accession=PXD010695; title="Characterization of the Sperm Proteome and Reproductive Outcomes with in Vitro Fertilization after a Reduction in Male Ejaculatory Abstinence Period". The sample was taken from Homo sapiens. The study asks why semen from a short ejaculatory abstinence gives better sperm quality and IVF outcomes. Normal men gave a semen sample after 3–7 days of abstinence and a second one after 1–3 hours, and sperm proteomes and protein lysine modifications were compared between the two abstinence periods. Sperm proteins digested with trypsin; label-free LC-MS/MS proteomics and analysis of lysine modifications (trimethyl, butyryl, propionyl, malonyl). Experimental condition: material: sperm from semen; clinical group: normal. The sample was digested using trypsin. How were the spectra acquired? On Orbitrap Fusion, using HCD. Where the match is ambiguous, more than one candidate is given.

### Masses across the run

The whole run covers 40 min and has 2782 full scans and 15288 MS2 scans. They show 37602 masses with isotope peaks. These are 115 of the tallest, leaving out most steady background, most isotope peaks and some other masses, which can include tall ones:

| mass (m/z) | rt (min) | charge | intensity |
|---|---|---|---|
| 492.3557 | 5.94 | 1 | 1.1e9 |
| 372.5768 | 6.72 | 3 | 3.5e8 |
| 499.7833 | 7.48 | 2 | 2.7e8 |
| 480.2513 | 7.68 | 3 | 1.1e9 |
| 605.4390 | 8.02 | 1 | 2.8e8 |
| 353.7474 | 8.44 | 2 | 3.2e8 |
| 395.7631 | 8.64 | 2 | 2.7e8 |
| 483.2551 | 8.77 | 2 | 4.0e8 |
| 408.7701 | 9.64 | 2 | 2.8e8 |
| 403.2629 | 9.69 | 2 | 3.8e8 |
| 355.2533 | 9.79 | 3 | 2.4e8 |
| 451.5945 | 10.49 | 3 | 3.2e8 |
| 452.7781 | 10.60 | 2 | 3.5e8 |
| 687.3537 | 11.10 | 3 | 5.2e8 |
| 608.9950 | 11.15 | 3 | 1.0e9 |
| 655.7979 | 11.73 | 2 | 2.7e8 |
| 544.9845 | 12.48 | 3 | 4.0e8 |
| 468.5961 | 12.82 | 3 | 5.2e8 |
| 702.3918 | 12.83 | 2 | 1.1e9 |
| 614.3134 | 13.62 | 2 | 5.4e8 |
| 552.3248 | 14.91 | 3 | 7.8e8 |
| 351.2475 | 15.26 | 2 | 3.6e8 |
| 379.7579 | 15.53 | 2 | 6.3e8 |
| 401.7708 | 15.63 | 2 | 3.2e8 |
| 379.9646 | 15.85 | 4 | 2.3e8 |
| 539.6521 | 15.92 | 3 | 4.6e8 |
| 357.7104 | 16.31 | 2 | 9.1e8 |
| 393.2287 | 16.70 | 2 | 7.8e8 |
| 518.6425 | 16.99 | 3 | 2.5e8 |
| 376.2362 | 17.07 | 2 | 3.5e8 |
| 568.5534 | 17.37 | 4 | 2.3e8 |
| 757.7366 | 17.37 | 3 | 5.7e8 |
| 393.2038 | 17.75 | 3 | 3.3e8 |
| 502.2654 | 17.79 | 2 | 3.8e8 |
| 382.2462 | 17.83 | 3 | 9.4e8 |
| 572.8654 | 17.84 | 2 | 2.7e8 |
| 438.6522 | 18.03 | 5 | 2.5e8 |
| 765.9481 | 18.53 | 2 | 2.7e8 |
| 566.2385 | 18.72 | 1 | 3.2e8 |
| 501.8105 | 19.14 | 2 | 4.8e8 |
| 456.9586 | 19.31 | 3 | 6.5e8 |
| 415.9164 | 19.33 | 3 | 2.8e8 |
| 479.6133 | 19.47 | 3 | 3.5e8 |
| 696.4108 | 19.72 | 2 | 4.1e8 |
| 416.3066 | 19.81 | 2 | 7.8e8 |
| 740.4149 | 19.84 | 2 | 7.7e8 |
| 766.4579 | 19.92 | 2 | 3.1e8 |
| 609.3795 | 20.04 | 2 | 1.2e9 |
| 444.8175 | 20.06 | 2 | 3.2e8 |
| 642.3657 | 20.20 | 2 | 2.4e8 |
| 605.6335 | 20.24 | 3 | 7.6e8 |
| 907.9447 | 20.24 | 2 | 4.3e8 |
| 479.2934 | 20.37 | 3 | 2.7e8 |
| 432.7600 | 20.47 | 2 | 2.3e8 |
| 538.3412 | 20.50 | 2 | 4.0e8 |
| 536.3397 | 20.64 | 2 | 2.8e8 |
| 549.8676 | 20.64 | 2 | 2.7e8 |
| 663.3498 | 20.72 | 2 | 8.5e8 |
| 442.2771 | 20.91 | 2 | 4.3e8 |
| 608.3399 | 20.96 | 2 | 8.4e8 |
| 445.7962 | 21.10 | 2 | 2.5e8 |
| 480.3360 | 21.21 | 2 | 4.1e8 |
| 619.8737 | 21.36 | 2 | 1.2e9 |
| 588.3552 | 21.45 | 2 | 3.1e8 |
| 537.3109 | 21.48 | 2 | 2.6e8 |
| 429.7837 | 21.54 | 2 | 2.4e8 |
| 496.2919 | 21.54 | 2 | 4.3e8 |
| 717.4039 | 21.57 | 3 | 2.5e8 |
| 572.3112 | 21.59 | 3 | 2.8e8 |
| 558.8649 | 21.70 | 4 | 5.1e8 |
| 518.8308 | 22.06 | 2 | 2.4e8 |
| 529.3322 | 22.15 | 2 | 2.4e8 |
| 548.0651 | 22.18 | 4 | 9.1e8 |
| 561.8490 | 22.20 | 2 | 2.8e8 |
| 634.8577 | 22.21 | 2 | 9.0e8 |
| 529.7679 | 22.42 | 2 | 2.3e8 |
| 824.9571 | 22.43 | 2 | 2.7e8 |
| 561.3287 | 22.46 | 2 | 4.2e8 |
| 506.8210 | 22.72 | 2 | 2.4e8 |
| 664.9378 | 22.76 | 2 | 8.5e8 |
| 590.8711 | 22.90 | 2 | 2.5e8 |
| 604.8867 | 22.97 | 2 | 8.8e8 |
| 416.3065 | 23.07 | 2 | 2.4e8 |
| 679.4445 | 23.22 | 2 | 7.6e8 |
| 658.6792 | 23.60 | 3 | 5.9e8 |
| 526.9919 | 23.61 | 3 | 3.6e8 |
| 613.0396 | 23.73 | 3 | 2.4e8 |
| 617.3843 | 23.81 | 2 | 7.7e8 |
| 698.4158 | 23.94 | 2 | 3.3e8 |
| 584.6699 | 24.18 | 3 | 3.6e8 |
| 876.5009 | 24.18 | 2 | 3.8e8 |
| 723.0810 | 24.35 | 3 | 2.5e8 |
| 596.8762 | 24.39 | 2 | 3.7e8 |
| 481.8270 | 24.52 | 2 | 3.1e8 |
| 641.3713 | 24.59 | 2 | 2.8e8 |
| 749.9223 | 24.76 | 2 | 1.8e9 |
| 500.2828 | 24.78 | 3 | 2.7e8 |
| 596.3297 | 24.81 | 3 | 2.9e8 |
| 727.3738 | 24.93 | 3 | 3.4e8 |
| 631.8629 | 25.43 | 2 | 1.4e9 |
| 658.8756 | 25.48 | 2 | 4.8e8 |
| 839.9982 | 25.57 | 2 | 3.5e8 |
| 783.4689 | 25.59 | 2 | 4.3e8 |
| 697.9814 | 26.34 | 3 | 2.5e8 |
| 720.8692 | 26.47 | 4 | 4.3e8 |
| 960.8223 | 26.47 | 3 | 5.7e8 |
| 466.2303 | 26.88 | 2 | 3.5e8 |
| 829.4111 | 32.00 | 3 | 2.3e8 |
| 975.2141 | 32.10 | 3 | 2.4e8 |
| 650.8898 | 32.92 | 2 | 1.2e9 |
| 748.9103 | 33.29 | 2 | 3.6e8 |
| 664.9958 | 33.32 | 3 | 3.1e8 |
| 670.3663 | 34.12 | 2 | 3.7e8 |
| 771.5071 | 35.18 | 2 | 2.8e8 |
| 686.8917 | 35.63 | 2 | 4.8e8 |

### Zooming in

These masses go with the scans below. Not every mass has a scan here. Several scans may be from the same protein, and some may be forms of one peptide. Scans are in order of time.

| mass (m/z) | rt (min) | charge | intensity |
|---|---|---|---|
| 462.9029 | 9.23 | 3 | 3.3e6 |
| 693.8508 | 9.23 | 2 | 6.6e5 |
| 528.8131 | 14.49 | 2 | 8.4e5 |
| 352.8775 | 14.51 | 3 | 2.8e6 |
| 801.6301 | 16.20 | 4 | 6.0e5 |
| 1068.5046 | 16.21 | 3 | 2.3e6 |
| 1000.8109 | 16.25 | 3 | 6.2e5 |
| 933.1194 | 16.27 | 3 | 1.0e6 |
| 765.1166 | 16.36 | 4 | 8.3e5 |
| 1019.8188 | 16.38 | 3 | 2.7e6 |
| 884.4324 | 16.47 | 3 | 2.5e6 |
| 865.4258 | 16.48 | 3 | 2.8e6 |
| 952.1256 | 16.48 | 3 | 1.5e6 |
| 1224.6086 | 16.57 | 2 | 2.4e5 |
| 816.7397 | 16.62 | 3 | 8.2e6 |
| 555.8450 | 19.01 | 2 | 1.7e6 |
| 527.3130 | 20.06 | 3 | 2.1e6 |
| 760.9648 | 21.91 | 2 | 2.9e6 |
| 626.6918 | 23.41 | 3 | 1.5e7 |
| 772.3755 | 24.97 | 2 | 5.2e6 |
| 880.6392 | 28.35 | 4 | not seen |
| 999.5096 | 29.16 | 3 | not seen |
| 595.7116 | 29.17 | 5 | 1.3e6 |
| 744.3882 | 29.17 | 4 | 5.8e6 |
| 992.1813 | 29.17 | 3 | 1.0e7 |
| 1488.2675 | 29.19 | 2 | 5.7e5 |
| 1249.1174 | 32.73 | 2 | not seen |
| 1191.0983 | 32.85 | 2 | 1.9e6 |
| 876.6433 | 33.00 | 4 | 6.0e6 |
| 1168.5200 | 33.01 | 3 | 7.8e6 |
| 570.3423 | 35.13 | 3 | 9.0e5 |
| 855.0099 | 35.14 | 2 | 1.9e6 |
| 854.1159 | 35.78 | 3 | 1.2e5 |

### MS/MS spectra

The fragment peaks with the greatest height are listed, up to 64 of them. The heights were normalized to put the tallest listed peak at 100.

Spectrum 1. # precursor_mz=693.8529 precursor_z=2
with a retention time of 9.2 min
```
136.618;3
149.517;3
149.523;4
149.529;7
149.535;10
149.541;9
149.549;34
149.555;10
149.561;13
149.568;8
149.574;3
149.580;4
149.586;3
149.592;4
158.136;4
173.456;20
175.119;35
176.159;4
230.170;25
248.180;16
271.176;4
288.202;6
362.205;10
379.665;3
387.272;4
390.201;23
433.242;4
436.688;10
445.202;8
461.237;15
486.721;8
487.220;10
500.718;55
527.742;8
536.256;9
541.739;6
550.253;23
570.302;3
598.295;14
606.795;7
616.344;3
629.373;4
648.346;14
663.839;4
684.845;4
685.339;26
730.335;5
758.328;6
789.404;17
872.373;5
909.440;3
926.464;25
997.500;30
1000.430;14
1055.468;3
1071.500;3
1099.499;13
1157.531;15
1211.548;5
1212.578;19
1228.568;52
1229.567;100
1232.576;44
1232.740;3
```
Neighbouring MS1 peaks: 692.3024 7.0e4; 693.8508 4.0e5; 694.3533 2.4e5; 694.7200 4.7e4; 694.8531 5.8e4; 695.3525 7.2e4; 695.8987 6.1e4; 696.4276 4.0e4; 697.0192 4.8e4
Leading candidate: (+229.16)-C(+57.02)AHC(+57.02)NQVIR, probability 99%
Protein: PDZ and LIM domain protein 5 (PDLIM5, Q96HC4)
Ion assignments:
500.718 b6++
175.119 y1
997.500 y8
685.339 precursor-NH3++
926.464 y7
230.170 tag ion
550.253 b7++
390.201 b1
1212.578 b8
789.404 y6
461.237 b2
598.295 b3
1000.430 b6
1099.499 b7
436.688 b5++
362.205 a1
606.795 b8++
288.202 y2
758.328 b4
541.739 b7-NH3++
872.373 b5
730.335 a4
433.242 a2
629.373 y5
387.272 y3
684.845 precursor-H2O++
271.176 y2-NH3
909.440 y7-NH3
570.302 a3
379.665 b4++
1071.500 a7

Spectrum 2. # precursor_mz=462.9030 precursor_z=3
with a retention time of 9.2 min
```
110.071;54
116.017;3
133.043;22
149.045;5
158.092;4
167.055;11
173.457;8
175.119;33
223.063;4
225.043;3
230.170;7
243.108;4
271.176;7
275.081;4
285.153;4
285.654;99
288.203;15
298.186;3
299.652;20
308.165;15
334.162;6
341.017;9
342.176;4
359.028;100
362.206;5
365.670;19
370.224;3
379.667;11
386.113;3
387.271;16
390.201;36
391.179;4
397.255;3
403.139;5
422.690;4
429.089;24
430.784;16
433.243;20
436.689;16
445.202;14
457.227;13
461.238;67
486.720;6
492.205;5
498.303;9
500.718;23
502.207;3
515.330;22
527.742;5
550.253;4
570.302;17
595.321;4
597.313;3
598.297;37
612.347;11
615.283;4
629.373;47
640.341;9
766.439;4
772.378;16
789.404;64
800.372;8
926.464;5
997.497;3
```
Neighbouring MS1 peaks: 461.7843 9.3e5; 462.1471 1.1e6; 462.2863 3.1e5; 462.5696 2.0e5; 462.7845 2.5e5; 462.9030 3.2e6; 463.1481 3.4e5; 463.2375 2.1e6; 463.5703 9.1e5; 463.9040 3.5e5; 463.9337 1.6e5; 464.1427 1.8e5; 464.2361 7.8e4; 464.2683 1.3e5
Same neutral mass as scan 1, at another charge and at about the same time. The peaks in common include scan 1's b7++, y1, y2, y3, y5, y6, y7 and y8.
Leading candidate: (+229.16)-C(+57.02)AHC(+57.02)NQVIR, probability 99%
Protein: PDZ and LIM domain protein 5 (PDLIM5, Q96HC4)
Ion assignments:
461.238 b2
789.404 y6
110.071 imm. H
629.373 y5
598.297 b3
390.201 b1
175.119 y1
500.718 b6++
515.330 y4
133.043 imm. C(cam)
299.652 b3++
433.243 a2
570.302 a3
772.378 y6-NH3
436.689 b5++
387.271 y3
288.203 y2
457.227 precursor-NH3+++
379.667 b4++
612.347 y5-NH3
498.303 y4-NH3
230.170 tag ion
271.176 y2-NH3
403.139 int C(+57.02)NQ
492.205 b6-NH3++
362.206 a1
926.464 y7
275.081 int C(+57.02)N
342.176 int NQV
550.253 b7++
243.108 int NQ
158.092 y1-NH3
997.497 y8
502.207 int C(+57.02)NQV

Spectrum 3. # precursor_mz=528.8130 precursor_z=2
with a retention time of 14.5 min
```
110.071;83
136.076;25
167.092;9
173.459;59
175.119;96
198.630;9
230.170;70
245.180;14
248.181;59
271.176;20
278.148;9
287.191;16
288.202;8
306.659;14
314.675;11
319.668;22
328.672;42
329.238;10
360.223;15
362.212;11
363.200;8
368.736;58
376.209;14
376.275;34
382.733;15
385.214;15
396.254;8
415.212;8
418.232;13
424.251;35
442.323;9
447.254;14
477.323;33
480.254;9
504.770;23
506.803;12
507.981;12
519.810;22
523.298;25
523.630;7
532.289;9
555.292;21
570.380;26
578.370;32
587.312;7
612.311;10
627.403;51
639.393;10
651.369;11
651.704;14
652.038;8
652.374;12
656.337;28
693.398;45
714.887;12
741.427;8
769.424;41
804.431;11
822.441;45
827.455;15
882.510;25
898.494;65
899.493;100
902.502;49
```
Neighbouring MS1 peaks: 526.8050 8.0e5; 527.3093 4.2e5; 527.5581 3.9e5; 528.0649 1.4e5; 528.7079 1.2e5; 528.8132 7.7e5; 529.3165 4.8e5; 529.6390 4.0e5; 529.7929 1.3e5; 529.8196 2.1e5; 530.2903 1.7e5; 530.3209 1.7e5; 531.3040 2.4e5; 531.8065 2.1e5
Leading candidate: (+229.16)-GMHTIIR, probability 95%
Protein: Uridine-cytidine kinase-like 1 (UCKL1, Q9NWZ5)
Ion assignments:
175.119 y1
110.071 imm. H
230.170 tag ion
328.672 b4++
769.424 b5
656.337 b4
882.510 b6
519.810 precursor-H2O++
319.668 b4-H2O++
555.292 b3
271.176 y2-NH3
287.191 b1
385.214 b5++
376.209 b5-H2O++
418.232 b2
639.393 y5
288.202 y2
741.427 a5
Likely co-fragmented peptide: (+229.16)-VLQGHEDTTK(+229.16) [z=3] - y1 376.275, b2 442.323, y2 477.323, b3 570.380, y3 578.370, b4 627.403, y4 693.398, y5 822.441

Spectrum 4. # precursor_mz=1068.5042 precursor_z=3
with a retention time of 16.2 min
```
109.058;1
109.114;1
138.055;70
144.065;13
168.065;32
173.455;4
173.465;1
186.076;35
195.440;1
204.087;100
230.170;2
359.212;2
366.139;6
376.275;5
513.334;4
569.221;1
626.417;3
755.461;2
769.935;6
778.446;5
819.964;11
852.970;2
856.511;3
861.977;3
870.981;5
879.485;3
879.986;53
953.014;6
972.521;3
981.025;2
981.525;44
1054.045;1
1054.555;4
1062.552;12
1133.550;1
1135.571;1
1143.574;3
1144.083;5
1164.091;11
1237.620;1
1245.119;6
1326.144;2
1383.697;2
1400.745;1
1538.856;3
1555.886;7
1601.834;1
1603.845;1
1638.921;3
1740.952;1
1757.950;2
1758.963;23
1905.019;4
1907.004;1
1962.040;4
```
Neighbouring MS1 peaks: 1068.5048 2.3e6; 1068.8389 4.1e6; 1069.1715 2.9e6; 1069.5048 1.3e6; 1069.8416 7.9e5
Leading candidate: (+229.16)-ENN(+1647.61)LTELHK(+229.16), probability 90%
Protein: Leucine-rich repeat-containing protein 37A2 (LRRC37A2, A6NM11) (or a close relative)
Ion assignments:
204.087 ox HexNAc
138.055 ox HexNAc fragment
879.986 Y1++
981.525 Y2++
186.076 ox HexNAc-H2O
168.065 ox HexNAc-2H2O
1758.963 Y1
144.065 ox HexNAc fragment
1062.552 Y3++
1555.886 Y0
366.139 ox HexHexNAc
953.014 Y1+Fuc++
778.446 Y0++
1144.083 Y4++ isotope
376.275 y1
513.334 y2
1962.040 Y2
1054.555 Y2+Fuc++
1905.019 Y1+Fuc
1143.574 Y4++
626.417 y3
856.511 y5
230.170 tag ion
359.212 b1
755.461 y4

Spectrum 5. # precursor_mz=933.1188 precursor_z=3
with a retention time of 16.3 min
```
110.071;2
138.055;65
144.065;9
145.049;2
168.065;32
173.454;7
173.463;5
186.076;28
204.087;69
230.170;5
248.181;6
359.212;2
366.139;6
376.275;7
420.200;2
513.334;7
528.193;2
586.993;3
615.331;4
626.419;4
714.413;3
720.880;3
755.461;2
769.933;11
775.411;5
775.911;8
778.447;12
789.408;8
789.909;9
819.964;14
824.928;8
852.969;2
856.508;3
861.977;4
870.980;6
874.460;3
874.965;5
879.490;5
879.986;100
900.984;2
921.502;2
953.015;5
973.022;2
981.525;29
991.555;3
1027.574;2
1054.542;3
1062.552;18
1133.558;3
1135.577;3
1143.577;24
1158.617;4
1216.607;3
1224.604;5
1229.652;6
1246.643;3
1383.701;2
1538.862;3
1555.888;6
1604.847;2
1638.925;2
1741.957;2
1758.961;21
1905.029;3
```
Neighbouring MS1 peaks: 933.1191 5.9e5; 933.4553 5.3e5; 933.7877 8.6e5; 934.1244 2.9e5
Leading candidate: (+229.16)-ENN(+1241.45)LTELHK(+229.16), probability 90%
Protein: Leucine-rich repeat-containing protein 37A2 (LRRC37A2, A6NM11) (or a close relative)
Ion assignments:
879.986 Y1++
204.087 ox HexNAc
138.055 ox HexNAc fragment
168.065 ox HexNAc-2H2O
981.525 Y2++
186.076 ox HexNAc-H2O
1143.577 Y4++
1758.961 Y1
1062.552 Y3++
778.447 Y0++
144.065 ox HexNAc fragment
513.334 y2
376.275 y1
1555.888 Y0
366.139 ox HexHexNAc
953.015 Y1+Fuc++
1224.604 Y5++
230.170 tag ion
626.419 y3
856.508 y5
586.993 Y1+++
1905.029 Y1+Fuc
110.071 imm. H
359.212 b1
755.461 y4
528.193 ox Hex2HexNAc

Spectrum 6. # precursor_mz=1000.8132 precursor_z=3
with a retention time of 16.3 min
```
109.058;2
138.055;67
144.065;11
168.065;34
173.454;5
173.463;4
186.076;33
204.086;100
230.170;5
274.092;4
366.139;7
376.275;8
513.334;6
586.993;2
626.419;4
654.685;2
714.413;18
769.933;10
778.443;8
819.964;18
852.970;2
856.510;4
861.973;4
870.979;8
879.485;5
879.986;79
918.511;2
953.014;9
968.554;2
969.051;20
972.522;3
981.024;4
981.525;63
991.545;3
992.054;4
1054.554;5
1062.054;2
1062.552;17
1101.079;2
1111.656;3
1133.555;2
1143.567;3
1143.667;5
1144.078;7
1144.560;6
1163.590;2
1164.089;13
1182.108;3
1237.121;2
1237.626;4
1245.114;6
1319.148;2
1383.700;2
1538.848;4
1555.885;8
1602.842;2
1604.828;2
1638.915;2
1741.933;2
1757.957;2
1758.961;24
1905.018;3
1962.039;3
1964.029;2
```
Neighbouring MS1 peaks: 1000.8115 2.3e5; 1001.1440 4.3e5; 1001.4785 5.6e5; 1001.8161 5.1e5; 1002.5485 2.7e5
Leading candidate: (+229.16)-ENN(+1444.53)LTELHK(+229.16), probability 90%
Protein: Leucine-rich repeat-containing protein 37A2 (LRRC37A2, A6NM11) (or a close relative)
Ion assignments:
204.086 ox HexNAc
879.986 Y1++
138.055 ox HexNAc fragment
981.525 Y2++
168.065 ox HexNAc-2H2O
186.076 ox HexNAc-H2O
1758.961 Y1
1062.552 Y3++
144.065 ox HexNAc fragment
953.014 Y1+Fuc++
778.443 Y0++
1555.885 Y0
376.275 y1
366.139 ox HexHexNAc
1144.078 Y4++ isotope
513.334 y2
1054.554 Y2+Fuc++
230.170 tag ion
626.419 y3
856.510 y5
1143.567 Y4++
1905.018 Y1+Fuc
1962.039 Y2
586.993 Y1+++
1163.590 b8-NH3
654.685 Y2+++

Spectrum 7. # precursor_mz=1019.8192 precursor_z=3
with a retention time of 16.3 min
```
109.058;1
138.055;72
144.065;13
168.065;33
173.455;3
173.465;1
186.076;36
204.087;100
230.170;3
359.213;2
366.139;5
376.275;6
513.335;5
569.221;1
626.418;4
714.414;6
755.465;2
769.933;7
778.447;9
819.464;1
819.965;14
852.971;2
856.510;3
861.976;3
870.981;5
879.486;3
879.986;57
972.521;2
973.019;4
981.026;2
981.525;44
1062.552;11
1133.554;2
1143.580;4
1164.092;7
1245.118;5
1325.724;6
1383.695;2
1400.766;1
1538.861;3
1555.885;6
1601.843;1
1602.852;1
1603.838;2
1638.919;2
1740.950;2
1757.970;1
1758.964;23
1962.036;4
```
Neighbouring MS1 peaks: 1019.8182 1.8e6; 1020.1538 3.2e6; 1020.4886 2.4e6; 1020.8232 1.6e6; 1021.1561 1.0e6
Leading candidate: (+229.16)-ENN(+1501.56)LTELHK(+229.16), probability 90%
Protein: Leucine-rich repeat-containing protein 37A2 (LRRC37A2, A6NM11) (or a close relative)
Ion assignments:
204.087 ox HexNAc
138.055 ox HexNAc fragment
879.986 Y1++
981.525 Y2++
186.076 ox HexNAc-H2O
168.065 ox HexNAc-2H2O
1758.964 Y1
144.065 ox HexNAc fragment
1062.552 Y3++
778.447 Y0++
1555.885 Y0
376.275 y1
513.335 y2
366.139 ox HexHexNAc
1143.580 Y4++
1962.036 Y2
626.418 y3
230.170 tag ion
856.510 y5
755.465 y4
359.213 b1

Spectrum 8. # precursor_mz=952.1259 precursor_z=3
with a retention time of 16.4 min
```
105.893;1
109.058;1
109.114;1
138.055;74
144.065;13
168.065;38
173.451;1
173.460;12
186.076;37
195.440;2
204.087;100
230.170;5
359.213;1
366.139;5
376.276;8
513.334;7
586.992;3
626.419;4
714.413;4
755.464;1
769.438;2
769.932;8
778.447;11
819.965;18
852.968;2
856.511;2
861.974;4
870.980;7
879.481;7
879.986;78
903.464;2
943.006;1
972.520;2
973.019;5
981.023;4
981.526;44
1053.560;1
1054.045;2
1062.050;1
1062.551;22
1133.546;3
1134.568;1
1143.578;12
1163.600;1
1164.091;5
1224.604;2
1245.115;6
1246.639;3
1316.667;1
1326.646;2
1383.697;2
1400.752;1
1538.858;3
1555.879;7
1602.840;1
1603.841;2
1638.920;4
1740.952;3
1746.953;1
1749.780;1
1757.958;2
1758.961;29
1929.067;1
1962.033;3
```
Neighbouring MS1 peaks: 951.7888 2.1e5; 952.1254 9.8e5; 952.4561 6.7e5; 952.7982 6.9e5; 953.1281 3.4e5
Leading candidate: (+229.16)-ENN(+1298.48)LTELHK(+229.16), probability 90%
Protein: Leucine-rich repeat-containing protein 37A2 (LRRC37A2, A6NM11) (or a close relative)
Ion assignments:
204.087 ox HexNAc
879.986 Y1++
138.055 ox HexNAc fragment
981.526 Y2++
168.065 ox HexNAc-2H2O
186.076 ox HexNAc-H2O
1758.961 Y1
1062.551 Y3++
144.065 ox HexNAc fragment
1143.578 Y4++
778.447 Y0++
376.276 y1
1555.879 Y0
513.334 y2
366.139 ox HexHexNAc
230.170 tag ion
626.419 y3
1962.033 Y2
586.992 Y1+++
1224.604 Y5++
856.511 y5
755.464 y4
1163.600 b8-NH3
359.213 b1

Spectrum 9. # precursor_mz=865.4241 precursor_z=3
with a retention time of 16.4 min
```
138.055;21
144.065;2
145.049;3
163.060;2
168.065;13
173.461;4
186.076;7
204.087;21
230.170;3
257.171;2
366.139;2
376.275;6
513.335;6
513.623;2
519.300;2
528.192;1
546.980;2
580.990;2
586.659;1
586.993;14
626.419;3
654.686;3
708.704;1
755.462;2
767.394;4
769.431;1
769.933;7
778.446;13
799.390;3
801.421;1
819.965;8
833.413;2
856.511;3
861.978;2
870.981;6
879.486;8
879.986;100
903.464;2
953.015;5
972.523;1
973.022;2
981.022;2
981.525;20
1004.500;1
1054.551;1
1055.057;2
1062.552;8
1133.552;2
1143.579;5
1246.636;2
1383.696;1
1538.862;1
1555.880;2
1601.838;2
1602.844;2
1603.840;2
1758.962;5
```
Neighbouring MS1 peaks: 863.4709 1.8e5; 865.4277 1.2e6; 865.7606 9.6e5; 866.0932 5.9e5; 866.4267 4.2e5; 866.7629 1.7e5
Leading candidate: (+229.16)-ENN(+1038.38)LTELHK(+229.16), probability 90%
Protein: Leucine-rich repeat-containing protein 37A2 (LRRC37A2, A6NM11) (or a close relative)
Ion assignments:
879.986 Y1++
204.087 ox HexNAc
138.055 ox HexNAc fragment
981.525 Y2++
586.993 Y1+++
168.065 ox HexNAc-2H2O
778.446 Y0++
1062.552 Y3++
186.076 ox HexNAc-H2O
376.275 y1
513.335 y2
953.015 Y1+Fuc++
1758.962 Y1
1143.579 Y4++
654.686 Y2+++
230.170 tag ion
626.419 y3
856.511 y5
366.139 ox HexHexNAc
257.171 y2++
1555.880 Y0
519.300 Y0+++
1055.057 Y2+Fuc++ isotope
144.065 ox HexNAc fragment
755.462 y4
708.704 Y3+++
528.192 ox Hex2HexNAc
1054.551 Y2+Fuc++

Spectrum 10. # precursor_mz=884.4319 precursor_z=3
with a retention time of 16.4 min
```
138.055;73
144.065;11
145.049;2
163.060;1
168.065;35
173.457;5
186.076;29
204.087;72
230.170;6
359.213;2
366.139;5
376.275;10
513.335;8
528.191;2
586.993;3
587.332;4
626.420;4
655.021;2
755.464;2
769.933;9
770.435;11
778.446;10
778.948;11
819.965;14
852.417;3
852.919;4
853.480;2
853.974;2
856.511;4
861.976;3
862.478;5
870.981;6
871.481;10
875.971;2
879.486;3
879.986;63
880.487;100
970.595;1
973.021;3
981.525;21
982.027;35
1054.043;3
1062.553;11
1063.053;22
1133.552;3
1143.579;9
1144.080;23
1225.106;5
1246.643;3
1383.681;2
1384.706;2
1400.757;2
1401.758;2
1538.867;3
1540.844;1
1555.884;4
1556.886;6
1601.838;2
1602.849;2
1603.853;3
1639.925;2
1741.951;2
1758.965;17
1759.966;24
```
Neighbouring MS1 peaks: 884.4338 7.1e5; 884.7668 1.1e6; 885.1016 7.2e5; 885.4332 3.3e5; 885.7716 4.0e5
Leading candidate: (+229.16)-ENN(+1095.40)LTELHK(+229.16), probability 90%
Protein: Leucine-rich repeat-containing protein 37A2 (LRRC37A2, A6NM11) (or a close relative)
Ion assignments:
880.487 Y1++ isotope
138.055 ox HexNAc fragment
204.087 ox HexNAc
879.986 Y1++
168.065 ox HexNAc-2H2O
982.027 Y2++ isotope
186.076 ox HexNAc-H2O
1759.966 Y1 isotope
1144.080 Y4++ isotope
1063.053 Y3++ isotope
981.525 Y2++
1758.965 Y1
144.065 ox HexNAc fragment
778.948 Y0++ isotope
1062.553 Y3++
376.275 y1
778.446 Y0++
1143.579 Y4++
513.335 y2
230.170 tag ion
1556.886 Y0 isotope
366.139 ox HexHexNAc
626.420 y3
1555.884 Y0
856.511 y5
587.332 Y1+++ isotope
586.993 Y1+++
359.213 b1
528.191 ox Hex2HexNAc
755.464 y4

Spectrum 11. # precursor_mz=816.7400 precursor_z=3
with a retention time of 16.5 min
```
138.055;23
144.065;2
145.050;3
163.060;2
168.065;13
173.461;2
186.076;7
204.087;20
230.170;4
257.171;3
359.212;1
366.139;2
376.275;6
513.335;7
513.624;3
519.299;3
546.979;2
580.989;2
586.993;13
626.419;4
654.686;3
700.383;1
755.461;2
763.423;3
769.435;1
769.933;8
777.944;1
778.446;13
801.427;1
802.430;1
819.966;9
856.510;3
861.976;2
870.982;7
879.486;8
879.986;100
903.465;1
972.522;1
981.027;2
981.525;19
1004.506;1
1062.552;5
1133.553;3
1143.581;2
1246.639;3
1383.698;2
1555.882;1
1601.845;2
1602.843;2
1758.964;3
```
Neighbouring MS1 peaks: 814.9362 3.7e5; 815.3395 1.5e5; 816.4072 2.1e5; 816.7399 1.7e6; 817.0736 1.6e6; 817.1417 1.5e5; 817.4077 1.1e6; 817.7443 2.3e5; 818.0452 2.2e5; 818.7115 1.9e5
Leading candidate: (+229.16)-ENN(+892.32)LTELHK(+229.16), probability 90%
Protein: Leucine-rich repeat-containing protein 37A2 (LRRC37A2, A6NM11) (or a close relative)
Ion assignments:
879.986 Y1++
138.055 ox HexNAc fragment
204.087 ox HexNAc
981.525 Y2++
586.993 Y1+++
778.446 Y0++
168.065 ox HexNAc-2H2O
186.076 ox HexNAc-H2O
513.335 y2
376.275 y1
1062.552 Y3++
230.170 tag ion
626.419 y3
654.686 Y2+++
1758.964 Y1
856.510 y5
519.299 Y0+++
257.171 y2++
366.139 ox HexHexNAc
1143.581 Y4++
755.461 y4
144.065 ox HexNAc fragment
1555.882 Y0
359.212 b1
700.383 b4
802.430 b5 isotope
801.427 b5

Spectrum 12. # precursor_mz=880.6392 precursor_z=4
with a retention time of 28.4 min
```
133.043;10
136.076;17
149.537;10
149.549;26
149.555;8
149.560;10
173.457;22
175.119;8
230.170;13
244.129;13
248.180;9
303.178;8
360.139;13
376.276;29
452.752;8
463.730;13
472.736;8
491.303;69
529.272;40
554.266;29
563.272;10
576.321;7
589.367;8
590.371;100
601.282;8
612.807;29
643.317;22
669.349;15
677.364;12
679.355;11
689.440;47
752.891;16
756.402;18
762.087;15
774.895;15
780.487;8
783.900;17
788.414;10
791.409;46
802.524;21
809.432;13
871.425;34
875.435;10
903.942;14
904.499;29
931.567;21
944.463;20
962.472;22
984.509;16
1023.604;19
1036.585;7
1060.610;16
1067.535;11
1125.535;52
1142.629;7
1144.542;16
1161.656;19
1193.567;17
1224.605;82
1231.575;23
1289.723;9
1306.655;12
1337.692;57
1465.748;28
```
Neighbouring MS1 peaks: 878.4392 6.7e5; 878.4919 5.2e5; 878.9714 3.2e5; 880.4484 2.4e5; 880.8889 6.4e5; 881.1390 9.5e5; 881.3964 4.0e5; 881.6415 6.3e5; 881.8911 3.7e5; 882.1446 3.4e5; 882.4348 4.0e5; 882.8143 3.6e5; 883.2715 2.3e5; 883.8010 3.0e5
Leading candidate: (+229.16)-ASTSTNIC(+57.02)ELC(+57.02)TC(+57.02)GDEM(+15.99)LSC(+57.02)IDLNPEQR, probability 99%
Protein: Leucine-rich repeat-containing protein 37A2 (LRRC37A2, A6NM11) (or a close relative)
Ion assignments:
791.409 b6
529.272 y4
871.425 y7
904.499 b7
1231.575 y10
643.317 y5
756.402 y6
1193.567 b9
1144.542 y9
984.509 y8
230.170 tag ion
677.364 b5
1306.655 b10
133.043 imm. C(cam)
175.119 y1
303.178 y2
576.321 b4

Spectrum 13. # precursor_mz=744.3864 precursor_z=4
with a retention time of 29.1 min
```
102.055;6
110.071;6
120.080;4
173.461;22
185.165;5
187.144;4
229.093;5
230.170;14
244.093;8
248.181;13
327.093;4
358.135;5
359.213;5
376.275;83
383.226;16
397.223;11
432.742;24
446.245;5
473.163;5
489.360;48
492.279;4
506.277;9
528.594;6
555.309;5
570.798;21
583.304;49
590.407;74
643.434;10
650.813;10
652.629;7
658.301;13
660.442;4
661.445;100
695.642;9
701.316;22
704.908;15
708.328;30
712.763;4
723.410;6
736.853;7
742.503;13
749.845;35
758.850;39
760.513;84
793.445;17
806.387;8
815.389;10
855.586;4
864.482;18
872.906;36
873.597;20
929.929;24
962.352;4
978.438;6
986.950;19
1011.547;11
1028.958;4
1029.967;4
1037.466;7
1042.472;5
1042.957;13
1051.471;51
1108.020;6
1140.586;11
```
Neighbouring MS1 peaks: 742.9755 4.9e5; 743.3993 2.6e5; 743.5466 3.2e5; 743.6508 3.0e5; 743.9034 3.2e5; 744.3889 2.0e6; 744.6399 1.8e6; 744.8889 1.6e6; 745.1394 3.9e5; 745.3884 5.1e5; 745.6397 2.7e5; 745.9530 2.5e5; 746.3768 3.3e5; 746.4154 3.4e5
Leading candidate: (+229.16)-ESHPLAFEC(+57.02)DTLDNNEIVATIK(+229.16), probability 99%
Protein: Sperm acrosome membrane-associated protein 1 (SPACA1, Q9HBV2)
Ion assignments:
661.445 y4
760.513 y5
376.275 y1
590.407 y3
1051.471 b16++
583.304 b3
489.360 y2
758.850 b11++
872.906 b13++
749.845 b11-H2O++
708.328 b10++
929.929 b14++
432.742 b6++
570.798 b8++
873.597 y6
986.950 b15++
864.482 b6
793.445 b5
230.170 tag ion
742.503 y5-H2O
1042.957 b16-NH3++
397.223 b5++
1011.547 b7
1140.586 b8
815.389 b12++
650.813 b9++
643.434 y4-H2O
506.277 b7++
806.387 b12-H2O++
244.093 int NE
102.055 imm. E
110.071 imm. H
978.438 b15-NH3++
1108.020 b17++
358.135 int NNE
473.163 int DNNE
446.245 b2
1042.472 b16-H2O++
229.093 int NN
555.309 a3
359.213 b1
120.080 imm. F
855.586 y6-H2O

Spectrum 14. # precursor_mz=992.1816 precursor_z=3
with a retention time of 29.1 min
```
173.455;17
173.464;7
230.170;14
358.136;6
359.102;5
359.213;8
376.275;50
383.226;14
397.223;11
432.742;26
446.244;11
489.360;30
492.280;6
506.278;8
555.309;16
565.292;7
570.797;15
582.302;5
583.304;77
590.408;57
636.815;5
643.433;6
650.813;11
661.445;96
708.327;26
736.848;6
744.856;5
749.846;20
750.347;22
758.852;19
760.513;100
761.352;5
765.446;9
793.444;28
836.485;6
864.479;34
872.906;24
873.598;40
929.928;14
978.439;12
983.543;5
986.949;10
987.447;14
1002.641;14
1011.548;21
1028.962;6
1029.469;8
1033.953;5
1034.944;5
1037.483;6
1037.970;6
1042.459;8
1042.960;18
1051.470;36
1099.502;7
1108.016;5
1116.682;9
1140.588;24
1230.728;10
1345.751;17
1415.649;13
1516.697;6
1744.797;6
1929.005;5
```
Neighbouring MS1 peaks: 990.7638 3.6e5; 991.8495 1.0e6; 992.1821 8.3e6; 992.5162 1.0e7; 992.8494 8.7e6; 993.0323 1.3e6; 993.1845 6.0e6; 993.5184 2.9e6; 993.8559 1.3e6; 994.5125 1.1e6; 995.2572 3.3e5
Same neutral mass as scan 13, in a different charge state and at about the same time. Shared peaks include scan 13's b16++, b17++, y1, y2, y3, y4, y5 and y6.
Leading candidate: (+229.16)-ESHPLAFEC(+57.02)DTLDNNEIVATIK(+229.16), probability 99%
Protein: Sperm acrosome membrane-associated protein 1 (SPACA1, Q9HBV2)
Ion assignments:
760.513 y5
661.445 y4
583.304 b3
590.408 y3
376.275 y1
873.598 y6
1051.470 b16++
864.479 b6
489.360 y2
793.444 b5
708.327 b10++
432.742 b6++
872.906 b13++
1140.588 b8
750.347 b11-H2O++ isotope
1011.548 b7
749.846 b11-H2O++
758.852 b11++
1042.960 b16-NH3++
1345.751 y10
555.309 a3
570.797 b8++
1002.641 y7
987.447 b15++ isotope
230.170 tag ion
929.928 b14++
1415.649 b10
978.439 b15-NH3++
397.223 b5++
446.244 b2
650.813 b9++
1230.728 y9
986.949 b15++
765.446 a5
1116.682 y8
359.213 b1
506.278 b7++
1042.459 b16-H2O++
565.292 b3-H2O
1099.502 b17-NH3++
643.433 y4-H2O
1744.797 b13
1516.697 b11
836.485 a6
358.136 int NNE
1108.016 b17++

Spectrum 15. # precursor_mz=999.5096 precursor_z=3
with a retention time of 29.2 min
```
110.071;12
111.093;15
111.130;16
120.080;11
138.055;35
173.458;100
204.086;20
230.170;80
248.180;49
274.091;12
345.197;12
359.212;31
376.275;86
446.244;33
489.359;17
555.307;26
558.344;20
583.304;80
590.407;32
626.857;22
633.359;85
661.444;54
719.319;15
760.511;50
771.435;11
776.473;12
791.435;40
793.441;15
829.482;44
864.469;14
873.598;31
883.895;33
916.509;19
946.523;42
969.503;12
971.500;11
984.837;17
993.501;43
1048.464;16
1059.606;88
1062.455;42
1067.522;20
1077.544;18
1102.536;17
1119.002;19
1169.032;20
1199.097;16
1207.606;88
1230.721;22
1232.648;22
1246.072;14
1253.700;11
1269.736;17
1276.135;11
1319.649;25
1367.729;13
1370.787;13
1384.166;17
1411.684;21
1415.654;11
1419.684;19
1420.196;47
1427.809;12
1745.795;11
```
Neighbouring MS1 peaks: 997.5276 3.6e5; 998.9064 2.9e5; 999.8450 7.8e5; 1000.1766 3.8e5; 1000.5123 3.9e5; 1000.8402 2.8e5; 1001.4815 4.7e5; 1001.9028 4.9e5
Compared with scan 14, this peptide measures about 21.98 Da heavier. Recurring here: that scan's b10, y1, y2, y3, y4, y5, y6 and y9. Shifted by that mass, divided by the ion's charge: scan 14's b13++ to 883.895, b16++ to 1062.455, b17++ to 1119.002, y10 to 1367.729.
Leading candidate: (+229.16)-ESHPLAFEC(+57.02)DTLDNNEIVATIK(+229.16) and a sodium ion in place of a proton (+21.982 Da), position not fixed by the fragments, probability 90%
Protein: Sperm acrosome membrane-associated protein 1 (SPACA1, Q9HBV2)
Ion assignments:
1207.606 y19++
376.275 y1
583.304 b3
230.170 tag ion
661.444 y4
760.511 y5
1062.455 b16++
791.435 y12++
446.244 b2
883.895 b13++
590.407 y3
359.212 b1
873.598 y6
555.307 a3
1319.649 y21++
1230.721 y9
1119.002 b17++
489.359 y2
1102.536 y17++
1199.097 y19-NH3++
793.441 b5
1246.072 b20-NH3++
864.469 b6
1367.729 y10
110.071 imm. H
1415.654 b10
120.080 imm. F
1276.135 y20++

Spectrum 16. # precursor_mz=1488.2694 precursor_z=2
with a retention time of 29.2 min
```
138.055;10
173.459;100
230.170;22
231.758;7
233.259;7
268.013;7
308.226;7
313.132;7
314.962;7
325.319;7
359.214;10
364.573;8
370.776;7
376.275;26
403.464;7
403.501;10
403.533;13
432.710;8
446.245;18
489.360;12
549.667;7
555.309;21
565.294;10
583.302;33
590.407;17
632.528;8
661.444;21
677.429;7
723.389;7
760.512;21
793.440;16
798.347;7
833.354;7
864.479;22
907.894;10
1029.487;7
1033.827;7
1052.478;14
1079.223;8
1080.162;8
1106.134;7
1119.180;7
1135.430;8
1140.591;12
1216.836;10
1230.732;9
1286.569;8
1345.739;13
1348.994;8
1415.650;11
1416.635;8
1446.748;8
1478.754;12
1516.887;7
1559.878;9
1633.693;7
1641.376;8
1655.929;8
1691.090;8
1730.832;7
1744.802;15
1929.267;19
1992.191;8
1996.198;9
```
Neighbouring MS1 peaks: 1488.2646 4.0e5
Leading candidate: (+229.16)-ESHPLAFEC(+57.02)DTLDNNEIVATIK(+229.16) at M+1, probability 99%
Protein: Sperm acrosome membrane-associated protein 1 (SPACA1, Q9HBV2)
Ion assignments:
583.302 b3
376.275 y1
864.479 b6
230.170 tag ion
760.512 y5
555.309 a3
661.444 y4
446.245 b2
590.407 y3
793.440 b5
1744.802 b13
1345.739 y10
1478.754 precursor-H2O++
489.360 y2
1140.591 b8
1415.650 b10
359.214 b1
565.294 b3-H2O
1559.878 y12
1230.732 y9

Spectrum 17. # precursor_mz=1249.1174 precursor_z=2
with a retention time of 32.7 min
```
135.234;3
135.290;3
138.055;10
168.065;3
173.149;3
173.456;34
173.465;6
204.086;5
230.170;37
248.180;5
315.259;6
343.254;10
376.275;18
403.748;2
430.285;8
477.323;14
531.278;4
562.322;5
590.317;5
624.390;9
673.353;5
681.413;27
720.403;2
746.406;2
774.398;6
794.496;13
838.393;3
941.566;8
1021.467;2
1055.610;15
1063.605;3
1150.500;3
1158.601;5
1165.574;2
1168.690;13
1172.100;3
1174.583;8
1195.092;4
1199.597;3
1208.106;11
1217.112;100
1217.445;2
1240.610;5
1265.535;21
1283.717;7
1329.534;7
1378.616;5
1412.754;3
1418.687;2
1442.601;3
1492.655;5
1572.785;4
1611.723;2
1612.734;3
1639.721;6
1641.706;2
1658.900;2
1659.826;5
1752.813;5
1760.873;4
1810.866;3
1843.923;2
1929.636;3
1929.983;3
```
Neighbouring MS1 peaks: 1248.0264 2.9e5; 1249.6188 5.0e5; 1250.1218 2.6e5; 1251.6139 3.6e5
Leading candidate: (+229.16)-LSC(+57.02)M(+15.99)TSC(+57.02)EDINFLGFTK(+229.16), probability 99%
Protein: Prostate and testis expressed protein 2 (PATE2, Q6UY27)
Ion assignments:
1217.112 precursor-CH4SO++
230.170 tag ion
681.413 y4
1265.535 b9-CH4SO
376.275 y1
1055.610 y7
477.323 y2
1168.690 y8
794.496 y5
343.254 b1
624.390 y3
941.566 y6
430.285 b2
1283.717 y9
1329.534 b9
1639.721 b12-CH4SO
315.259 a1
774.398 b5-CH4SO
1378.616 b10-CH4SO
590.317 b3
1659.826 y12
562.322 a3
1752.813 b13-CH4SO
673.353 b4-CH4SO
1240.610 precursor-NH3++
1492.655 b11-CH4SO
1760.873 y13
1572.785 y11
838.393 b5
1150.500 b8-CH4SO
1412.754 y10
1442.601 b10
1021.467 b7-CH4SO

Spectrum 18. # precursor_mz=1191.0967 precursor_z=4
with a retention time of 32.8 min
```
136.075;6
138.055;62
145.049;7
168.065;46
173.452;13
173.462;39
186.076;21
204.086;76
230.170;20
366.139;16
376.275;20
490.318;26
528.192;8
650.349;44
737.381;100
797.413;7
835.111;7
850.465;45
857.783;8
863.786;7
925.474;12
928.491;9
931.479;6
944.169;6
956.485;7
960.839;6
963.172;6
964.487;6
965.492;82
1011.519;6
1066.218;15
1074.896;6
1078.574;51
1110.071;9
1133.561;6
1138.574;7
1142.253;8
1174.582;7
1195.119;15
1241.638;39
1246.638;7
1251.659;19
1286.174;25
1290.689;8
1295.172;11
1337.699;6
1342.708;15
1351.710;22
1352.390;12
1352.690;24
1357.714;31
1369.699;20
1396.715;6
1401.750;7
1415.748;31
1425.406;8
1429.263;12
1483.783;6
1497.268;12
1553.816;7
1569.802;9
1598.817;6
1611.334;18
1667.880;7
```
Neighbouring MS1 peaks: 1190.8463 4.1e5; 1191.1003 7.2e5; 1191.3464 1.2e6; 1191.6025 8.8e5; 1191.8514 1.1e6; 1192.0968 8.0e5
Leading candidate: (+229.16)-ENN(+892.32)LTELHK(+229.16)DSFEGLLSLQYLDLSC(+57.02)NK(+229.16) at M+1, probability 90%
Protein: Leucine-rich repeat-containing protein 37A2 (LRRC37A2, A6NM11) (or a close relative)
Ion assignments:
737.381 y4
965.492 y6
204.086 ox HexNAc
138.055 ox HexNAc fragment
1078.574 y7
168.065 ox HexNAc-2H2O
850.465 y5
650.349 y3
1241.638 y8
1357.714 Y1+++
490.318 y2
186.076 ox HexNAc-H2O
230.170 tag ion
376.275 y1
1369.699 y9
366.139 ox HexHexNAc
1569.802 y11
528.192 ox Hex2HexNAc
1425.406 Y2+++
136.075 imm. Y

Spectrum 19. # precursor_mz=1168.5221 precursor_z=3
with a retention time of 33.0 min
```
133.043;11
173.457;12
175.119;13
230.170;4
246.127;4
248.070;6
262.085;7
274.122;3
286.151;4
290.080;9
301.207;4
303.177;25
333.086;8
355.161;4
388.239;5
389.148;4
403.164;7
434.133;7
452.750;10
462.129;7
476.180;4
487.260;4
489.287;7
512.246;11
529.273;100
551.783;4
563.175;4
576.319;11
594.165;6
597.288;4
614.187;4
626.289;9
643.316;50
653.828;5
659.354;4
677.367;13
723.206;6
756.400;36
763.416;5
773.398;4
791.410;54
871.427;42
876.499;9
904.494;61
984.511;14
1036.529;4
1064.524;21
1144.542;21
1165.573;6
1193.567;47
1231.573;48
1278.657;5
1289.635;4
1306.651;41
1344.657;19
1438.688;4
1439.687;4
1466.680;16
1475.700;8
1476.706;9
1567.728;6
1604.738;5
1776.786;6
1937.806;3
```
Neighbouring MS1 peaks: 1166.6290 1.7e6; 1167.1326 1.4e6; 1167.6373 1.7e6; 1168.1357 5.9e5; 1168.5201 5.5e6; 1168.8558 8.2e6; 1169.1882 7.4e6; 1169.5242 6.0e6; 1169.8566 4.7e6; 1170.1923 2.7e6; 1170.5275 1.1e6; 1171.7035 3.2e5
Compared with scan 12, this peptide measures about 15.98 Da lighter. Shared peaks include scan 12's y2, y4, y5, y6, y7, y8, y9 and y10.
Leading candidate: (+229.16)-ASTSTNIC(+57.02)ELC(+57.02)TC(+57.02)GDEMLSC(+57.02)IDLNPEQR, probability 99%
Protein: Leucine-rich repeat-containing protein 37A2 (LRRC37A2, A6NM11) (or a close relative)
Ion assignments:
529.273 y4
904.494 b7
791.410 b6
643.316 y5
1231.573 y10
1193.567 b9
871.427 y7
1306.651 b10
756.400 y6
303.177 y2
1064.524 b8
1144.542 y9
1344.657 y11
1466.680 b11
984.511 y8
677.367 b5
175.119 y1
576.319 b4
512.246 y4-NH3
133.043 imm. C(cam)
1476.706 y12 isotope
876.499 a7
290.080 int C(+57.02)E
626.289 y5-NH3
1475.700 y12
333.086 int C(+57.02)GD
489.287 b3
462.129 int C(+57.02)GDE
403.164 int IC(+57.02)E
262.085 int C(+57.02)T
434.133 int TC(+57.02)GD
1567.728 b12
1165.573 a9
248.070 int SC(+57.02)
1776.786 y15
1278.657 a10
388.239 b2
763.416 a6
1604.738 y13
389.148 int C(+57.02)ID
301.207 b1
286.151 y2-NH3
476.180 int SC(+57.02)ID
773.398 b6-H2O
230.170 tag ion
1036.529 a8
1439.687 a11 isotope
246.127 int IC(+57.02)-CO
659.354 b5-H2O
1438.688 a11
355.161 int PEQ
1289.635 b10-NH3
274.122 int IC(+57.02)

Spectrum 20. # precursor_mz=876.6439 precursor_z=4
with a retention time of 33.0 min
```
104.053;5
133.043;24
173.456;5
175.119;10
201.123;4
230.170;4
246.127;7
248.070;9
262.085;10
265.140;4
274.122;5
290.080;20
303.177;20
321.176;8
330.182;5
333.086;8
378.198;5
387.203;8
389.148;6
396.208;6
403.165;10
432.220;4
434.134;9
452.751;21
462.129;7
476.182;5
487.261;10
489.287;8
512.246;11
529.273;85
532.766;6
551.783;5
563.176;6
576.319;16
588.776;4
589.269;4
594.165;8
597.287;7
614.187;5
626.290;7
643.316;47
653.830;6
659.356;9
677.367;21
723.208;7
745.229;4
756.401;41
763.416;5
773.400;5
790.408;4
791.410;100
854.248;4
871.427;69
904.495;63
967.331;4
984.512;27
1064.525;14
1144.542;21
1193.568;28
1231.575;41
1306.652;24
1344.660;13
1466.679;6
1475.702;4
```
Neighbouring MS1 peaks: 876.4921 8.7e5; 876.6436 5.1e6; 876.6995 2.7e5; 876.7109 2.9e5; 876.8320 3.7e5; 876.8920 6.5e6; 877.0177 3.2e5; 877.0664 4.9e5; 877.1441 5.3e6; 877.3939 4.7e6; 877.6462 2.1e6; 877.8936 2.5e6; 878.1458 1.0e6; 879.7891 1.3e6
The same neutral mass as scan 19, at another charge and at about the same time. The peaks in common include that scan's y5, y6, y7, y8, y9, y10, y11 and y12.
Leading candidate: (+229.16)-ASTSTNIC(+57.02)ELC(+57.02)TC(+57.02)GDEMLSC(+57.02)IDLNPEQR, probability 99%
Protein: Leucine-rich repeat-containing protein 37A2 (LRRC37A2, A6NM11) (or a close relative)
Ion assignments:
791.410 b6
529.273 y4
871.427 y7
904.495 b7
643.316 y5
1231.575 y10
756.401 y6
1193.568 b9
984.512 y8
1306.652 b10
133.043 imm. C(cam)
677.367 b5
1144.542 y9
303.177 y2
290.080 int C(+57.02)E
576.319 b4
1064.525 b8
1344.660 y11
512.246 y4-NH3
403.165 int IC(+57.02)E
262.085 int C(+57.02)T
175.119 y1
659.356 b5-H2O
434.134 int TC(+57.02)GD
248.070 int SC(+57.02)
489.287 b3
333.086 int C(+57.02)GD
462.129 int C(+57.02)GDE
626.290 y5-NH3
246.127 int IC(+57.02)-CO
389.148 int C(+57.02)ID
1466.679 b11
773.400 b6-H2O
763.416 a6
476.182 int SC(+57.02)ID
104.053 imm. M
274.122 int IC(+57.02)
201.123 int LS
432.220 y3
265.140 y4++
1475.702 y12
230.170 tag ion

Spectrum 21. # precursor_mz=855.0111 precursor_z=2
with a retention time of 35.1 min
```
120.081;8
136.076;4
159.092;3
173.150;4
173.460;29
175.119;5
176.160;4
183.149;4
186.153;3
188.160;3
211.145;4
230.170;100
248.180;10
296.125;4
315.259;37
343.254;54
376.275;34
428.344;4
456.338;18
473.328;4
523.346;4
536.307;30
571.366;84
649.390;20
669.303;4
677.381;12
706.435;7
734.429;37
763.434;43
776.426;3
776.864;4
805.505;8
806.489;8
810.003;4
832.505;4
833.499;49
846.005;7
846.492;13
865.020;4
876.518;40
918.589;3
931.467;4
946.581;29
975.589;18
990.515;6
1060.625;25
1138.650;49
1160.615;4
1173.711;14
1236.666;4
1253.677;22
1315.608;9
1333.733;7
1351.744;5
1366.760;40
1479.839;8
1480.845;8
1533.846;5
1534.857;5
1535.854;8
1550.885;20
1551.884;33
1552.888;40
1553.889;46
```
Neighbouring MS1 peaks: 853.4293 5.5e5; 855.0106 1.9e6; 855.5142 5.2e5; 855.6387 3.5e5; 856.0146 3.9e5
Leading candidate: (+229.16)-ILDYVINLC(+57.02)K(+229.16), probability 99%
Protein: F-box only protein 36 (FBXO36, Q8NEA4)
Ion assignments:
230.170 tag ion
571.366 b3
343.254 b1
833.499 b5
1138.650 y7
763.434 y4
876.518 y5
1366.760 y9
734.429 b4
315.259 a1
376.275 y1
536.307 y2
946.581 b6
1060.625 b7
1253.677 y8
649.390 y3
456.338 b2
975.589 y6
1173.711 b8
846.492 precursor-NH3++
805.505 a5
706.435 a4
846.005 precursor-H2O++
1333.733 b9
136.076 imm. Y
428.344 a2
918.589 a6

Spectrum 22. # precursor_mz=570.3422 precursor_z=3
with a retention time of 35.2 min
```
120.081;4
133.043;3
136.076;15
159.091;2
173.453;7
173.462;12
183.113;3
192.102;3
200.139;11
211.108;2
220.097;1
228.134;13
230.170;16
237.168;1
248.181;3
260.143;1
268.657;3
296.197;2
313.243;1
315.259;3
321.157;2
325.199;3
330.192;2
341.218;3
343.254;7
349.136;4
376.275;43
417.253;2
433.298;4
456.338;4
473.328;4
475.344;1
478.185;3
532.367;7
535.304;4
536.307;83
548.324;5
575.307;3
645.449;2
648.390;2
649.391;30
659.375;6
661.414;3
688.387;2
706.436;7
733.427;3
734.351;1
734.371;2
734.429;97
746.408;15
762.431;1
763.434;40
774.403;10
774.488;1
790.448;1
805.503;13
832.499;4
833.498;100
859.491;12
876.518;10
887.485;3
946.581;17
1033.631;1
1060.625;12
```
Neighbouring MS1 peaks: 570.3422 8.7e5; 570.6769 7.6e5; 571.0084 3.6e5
The same neutral mass as scan 21, in a different charge state and at about the same time. Shared peaks include that scan's b5, b6, b7, y1, y2, y3, y4 and y5.
Leading candidate: (+229.16)-ILDYVINLC(+57.02)K(+229.16), probability 99%
Protein: F-box only protein 36 (FBXO36, Q8NEA4)
Ion assignments:
833.498 b5
734.429 b4
536.307 y2
376.275 y1
763.434 y4
649.391 y3
946.581 b6
230.170 tag ion
746.408 y4-NH3
136.076 imm. Y
805.503 a5
228.134 int IN
1060.625 b7
859.491 y5-NH3
200.139 int IN-CO
876.518 y5
706.436 a4
343.254 b1
456.338 b2
325.199 y3++
268.657 y2++
315.259 a1
341.218 int INL
133.043 imm. C(cam)
260.143 y2-NH3++

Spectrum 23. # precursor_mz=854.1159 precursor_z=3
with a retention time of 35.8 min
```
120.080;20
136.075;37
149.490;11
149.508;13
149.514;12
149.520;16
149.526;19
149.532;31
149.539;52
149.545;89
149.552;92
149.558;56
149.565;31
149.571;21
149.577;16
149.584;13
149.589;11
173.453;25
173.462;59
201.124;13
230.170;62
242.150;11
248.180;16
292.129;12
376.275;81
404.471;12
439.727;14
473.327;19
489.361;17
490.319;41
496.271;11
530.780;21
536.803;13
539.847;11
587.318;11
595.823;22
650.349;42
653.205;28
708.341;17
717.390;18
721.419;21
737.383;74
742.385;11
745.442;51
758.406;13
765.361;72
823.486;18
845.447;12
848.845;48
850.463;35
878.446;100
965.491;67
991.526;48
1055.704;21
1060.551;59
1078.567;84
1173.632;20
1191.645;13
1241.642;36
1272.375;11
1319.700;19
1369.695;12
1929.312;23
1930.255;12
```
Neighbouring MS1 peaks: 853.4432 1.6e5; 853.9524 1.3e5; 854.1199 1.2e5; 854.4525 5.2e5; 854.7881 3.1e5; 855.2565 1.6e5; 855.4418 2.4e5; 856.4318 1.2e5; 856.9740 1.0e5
Leading candidate: (+229.16)-DSFEGLLSLQYLDLSC(+57.02)NK(+229.16), probability 98%
Protein: Leucine-rich repeat-containing protein 37A2 (LRRC37A2, A6NM11) (or a close relative)
Ion assignments:
878.446 b6
1078.567 b8
376.275 y1
737.383 y4
765.361 b5
965.491 y6
230.170 tag ion
1060.551 b8-H2O
991.526 b7
650.349 y3
490.319 y2
136.075 imm. Y
1241.642 y8
850.463 y5
530.780 y7-H2O++
1173.632 b9-H2O
120.080 imm. F
1319.700 b10
708.341 b4
1191.645 b9
201.124 int LS
1369.695 y9
292.129 int QY
242.150 int LQ

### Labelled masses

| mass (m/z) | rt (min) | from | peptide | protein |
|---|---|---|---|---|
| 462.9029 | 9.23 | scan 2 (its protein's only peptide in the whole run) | (+229.16)-C(+57.02)AHC(+57.02)NQVIR | PDLIM5 (rests on one peptide) |
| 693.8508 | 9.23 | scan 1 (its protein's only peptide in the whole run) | (+229.16)-C(+57.02)AHC(+57.02)NQVIR | PDLIM5 (rests on one peptide) |
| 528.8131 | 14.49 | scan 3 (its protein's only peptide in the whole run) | (+229.16)-GMHTIIR | UCKL1 (rests on one peptide) |
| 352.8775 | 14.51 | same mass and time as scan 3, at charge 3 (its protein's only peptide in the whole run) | (+229.16)-GMHTIIR | UCKL1 (rests on one peptide) |
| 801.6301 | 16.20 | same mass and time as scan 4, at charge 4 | (+229.16)-ENN(+1647.61)LTELHK(+229.16) | LRRC37A2 (or a close relative) |
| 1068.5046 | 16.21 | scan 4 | (+229.16)-ENN(+1647.61)LTELHK(+229.16) | LRRC37A2 (or a close relative) |
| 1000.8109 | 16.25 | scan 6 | (+229.16)-ENN(+1444.53)LTELHK(+229.16) | LRRC37A2 (or a close relative) |
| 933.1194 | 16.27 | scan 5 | (+229.16)-ENN(+1241.45)LTELHK(+229.16) | LRRC37A2 (or a close relative) |
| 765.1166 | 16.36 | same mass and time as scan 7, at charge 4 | (+229.16)-ENN(+1501.56)LTELHK(+229.16) | LRRC37A2 (or a close relative) |
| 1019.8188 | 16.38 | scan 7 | (+229.16)-ENN(+1501.56)LTELHK(+229.16) | LRRC37A2 (or a close relative) |
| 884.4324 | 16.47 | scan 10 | (+229.16)-ENN(+1095.40)LTELHK(+229.16) | LRRC37A2 (or a close relative) |
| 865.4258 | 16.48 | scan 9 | (+229.16)-ENN(+1038.38)LTELHK(+229.16) | LRRC37A2 (or a close relative) |
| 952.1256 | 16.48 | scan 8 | (+229.16)-ENN(+1298.48)LTELHK(+229.16) | LRRC37A2 (or a close relative) |
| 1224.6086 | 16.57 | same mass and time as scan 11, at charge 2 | (+229.16)-ENN(+892.32)LTELHK(+229.16) | LRRC37A2 (or a close relative) |
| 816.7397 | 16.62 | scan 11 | (+229.16)-ENN(+892.32)LTELHK(+229.16) | LRRC37A2 (or a close relative) |
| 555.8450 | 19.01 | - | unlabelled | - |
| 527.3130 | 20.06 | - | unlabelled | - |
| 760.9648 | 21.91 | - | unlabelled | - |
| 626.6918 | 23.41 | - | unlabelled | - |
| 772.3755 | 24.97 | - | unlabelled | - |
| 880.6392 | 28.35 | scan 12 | (+229.16)-ASTSTNIC(+57.02)ELC(+57.02)TC(+57.02)GDEM(+15.99)LSC(+57.02)IDLNPEQR | LRRC37A2 (or a close relative) |
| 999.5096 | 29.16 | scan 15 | (+229.16)-ESHPLAFEC(+57.02)DTLDNNEIVATIK(+229.16) + a sodium ion in place of a proton (+21.982 Da) (site open) | SPACA1 |
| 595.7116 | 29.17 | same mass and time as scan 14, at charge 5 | (+229.16)-ESHPLAFEC(+57.02)DTLDNNEIVATIK(+229.16) | SPACA1 |
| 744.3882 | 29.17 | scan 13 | (+229.16)-ESHPLAFEC(+57.02)DTLDNNEIVATIK(+229.16) | SPACA1 |
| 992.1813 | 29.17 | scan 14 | (+229.16)-ESHPLAFEC(+57.02)DTLDNNEIVATIK(+229.16) | SPACA1 |
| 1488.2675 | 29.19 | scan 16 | (+229.16)-ESHPLAFEC(+57.02)DTLDNNEIVATIK(+229.16) at M+1 | SPACA1 |
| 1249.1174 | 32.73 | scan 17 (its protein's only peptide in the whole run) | (+229.16)-LSC(+57.02)M(+15.99)TSC(+57.02)EDINFLGFTK(+229.16) | PATE2 (rests on one peptide) |
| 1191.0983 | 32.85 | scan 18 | (+229.16)-ENN(+892.32)LTELHK(+229.16)DSFEGLLSLQYLDLSC(+57.02)NK(+229.16) at M+1 | LRRC37A2 (or a close relative) |
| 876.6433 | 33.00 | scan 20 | (+229.16)-ASTSTNIC(+57.02)ELC(+57.02)TC(+57.02)GDEMLSC(+57.02)IDLNPEQR | LRRC37A2 (or a close relative) |
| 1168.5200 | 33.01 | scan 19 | (+229.16)-ASTSTNIC(+57.02)ELC(+57.02)TC(+57.02)GDEMLSC(+57.02)IDLNPEQR | LRRC37A2 (or a close relative) |
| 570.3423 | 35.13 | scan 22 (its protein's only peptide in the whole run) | (+229.16)-ILDYVINLC(+57.02)K(+229.16) | FBXO36 (rests on one peptide) |
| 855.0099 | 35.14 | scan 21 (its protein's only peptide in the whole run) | (+229.16)-ILDYVINLC(+57.02)K(+229.16) | FBXO36 (rests on one peptide) |
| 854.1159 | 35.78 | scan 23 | (+229.16)-DSFEGLLSLQYLDLSC(+57.02)NK(+229.16) | LRRC37A2 (or a close relative) |

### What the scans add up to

- Scans 4, 5, 6, 7, 8, 9, 10, 11, 12, 18, 19, 20 and 23: 4 peptides of Leucine-rich repeat-containing protein 37A2 (LRRC37A2, A6NM11). These scans cover residues 824-851 and 898-924 of its 1700 residues. Each could also come from a close relative.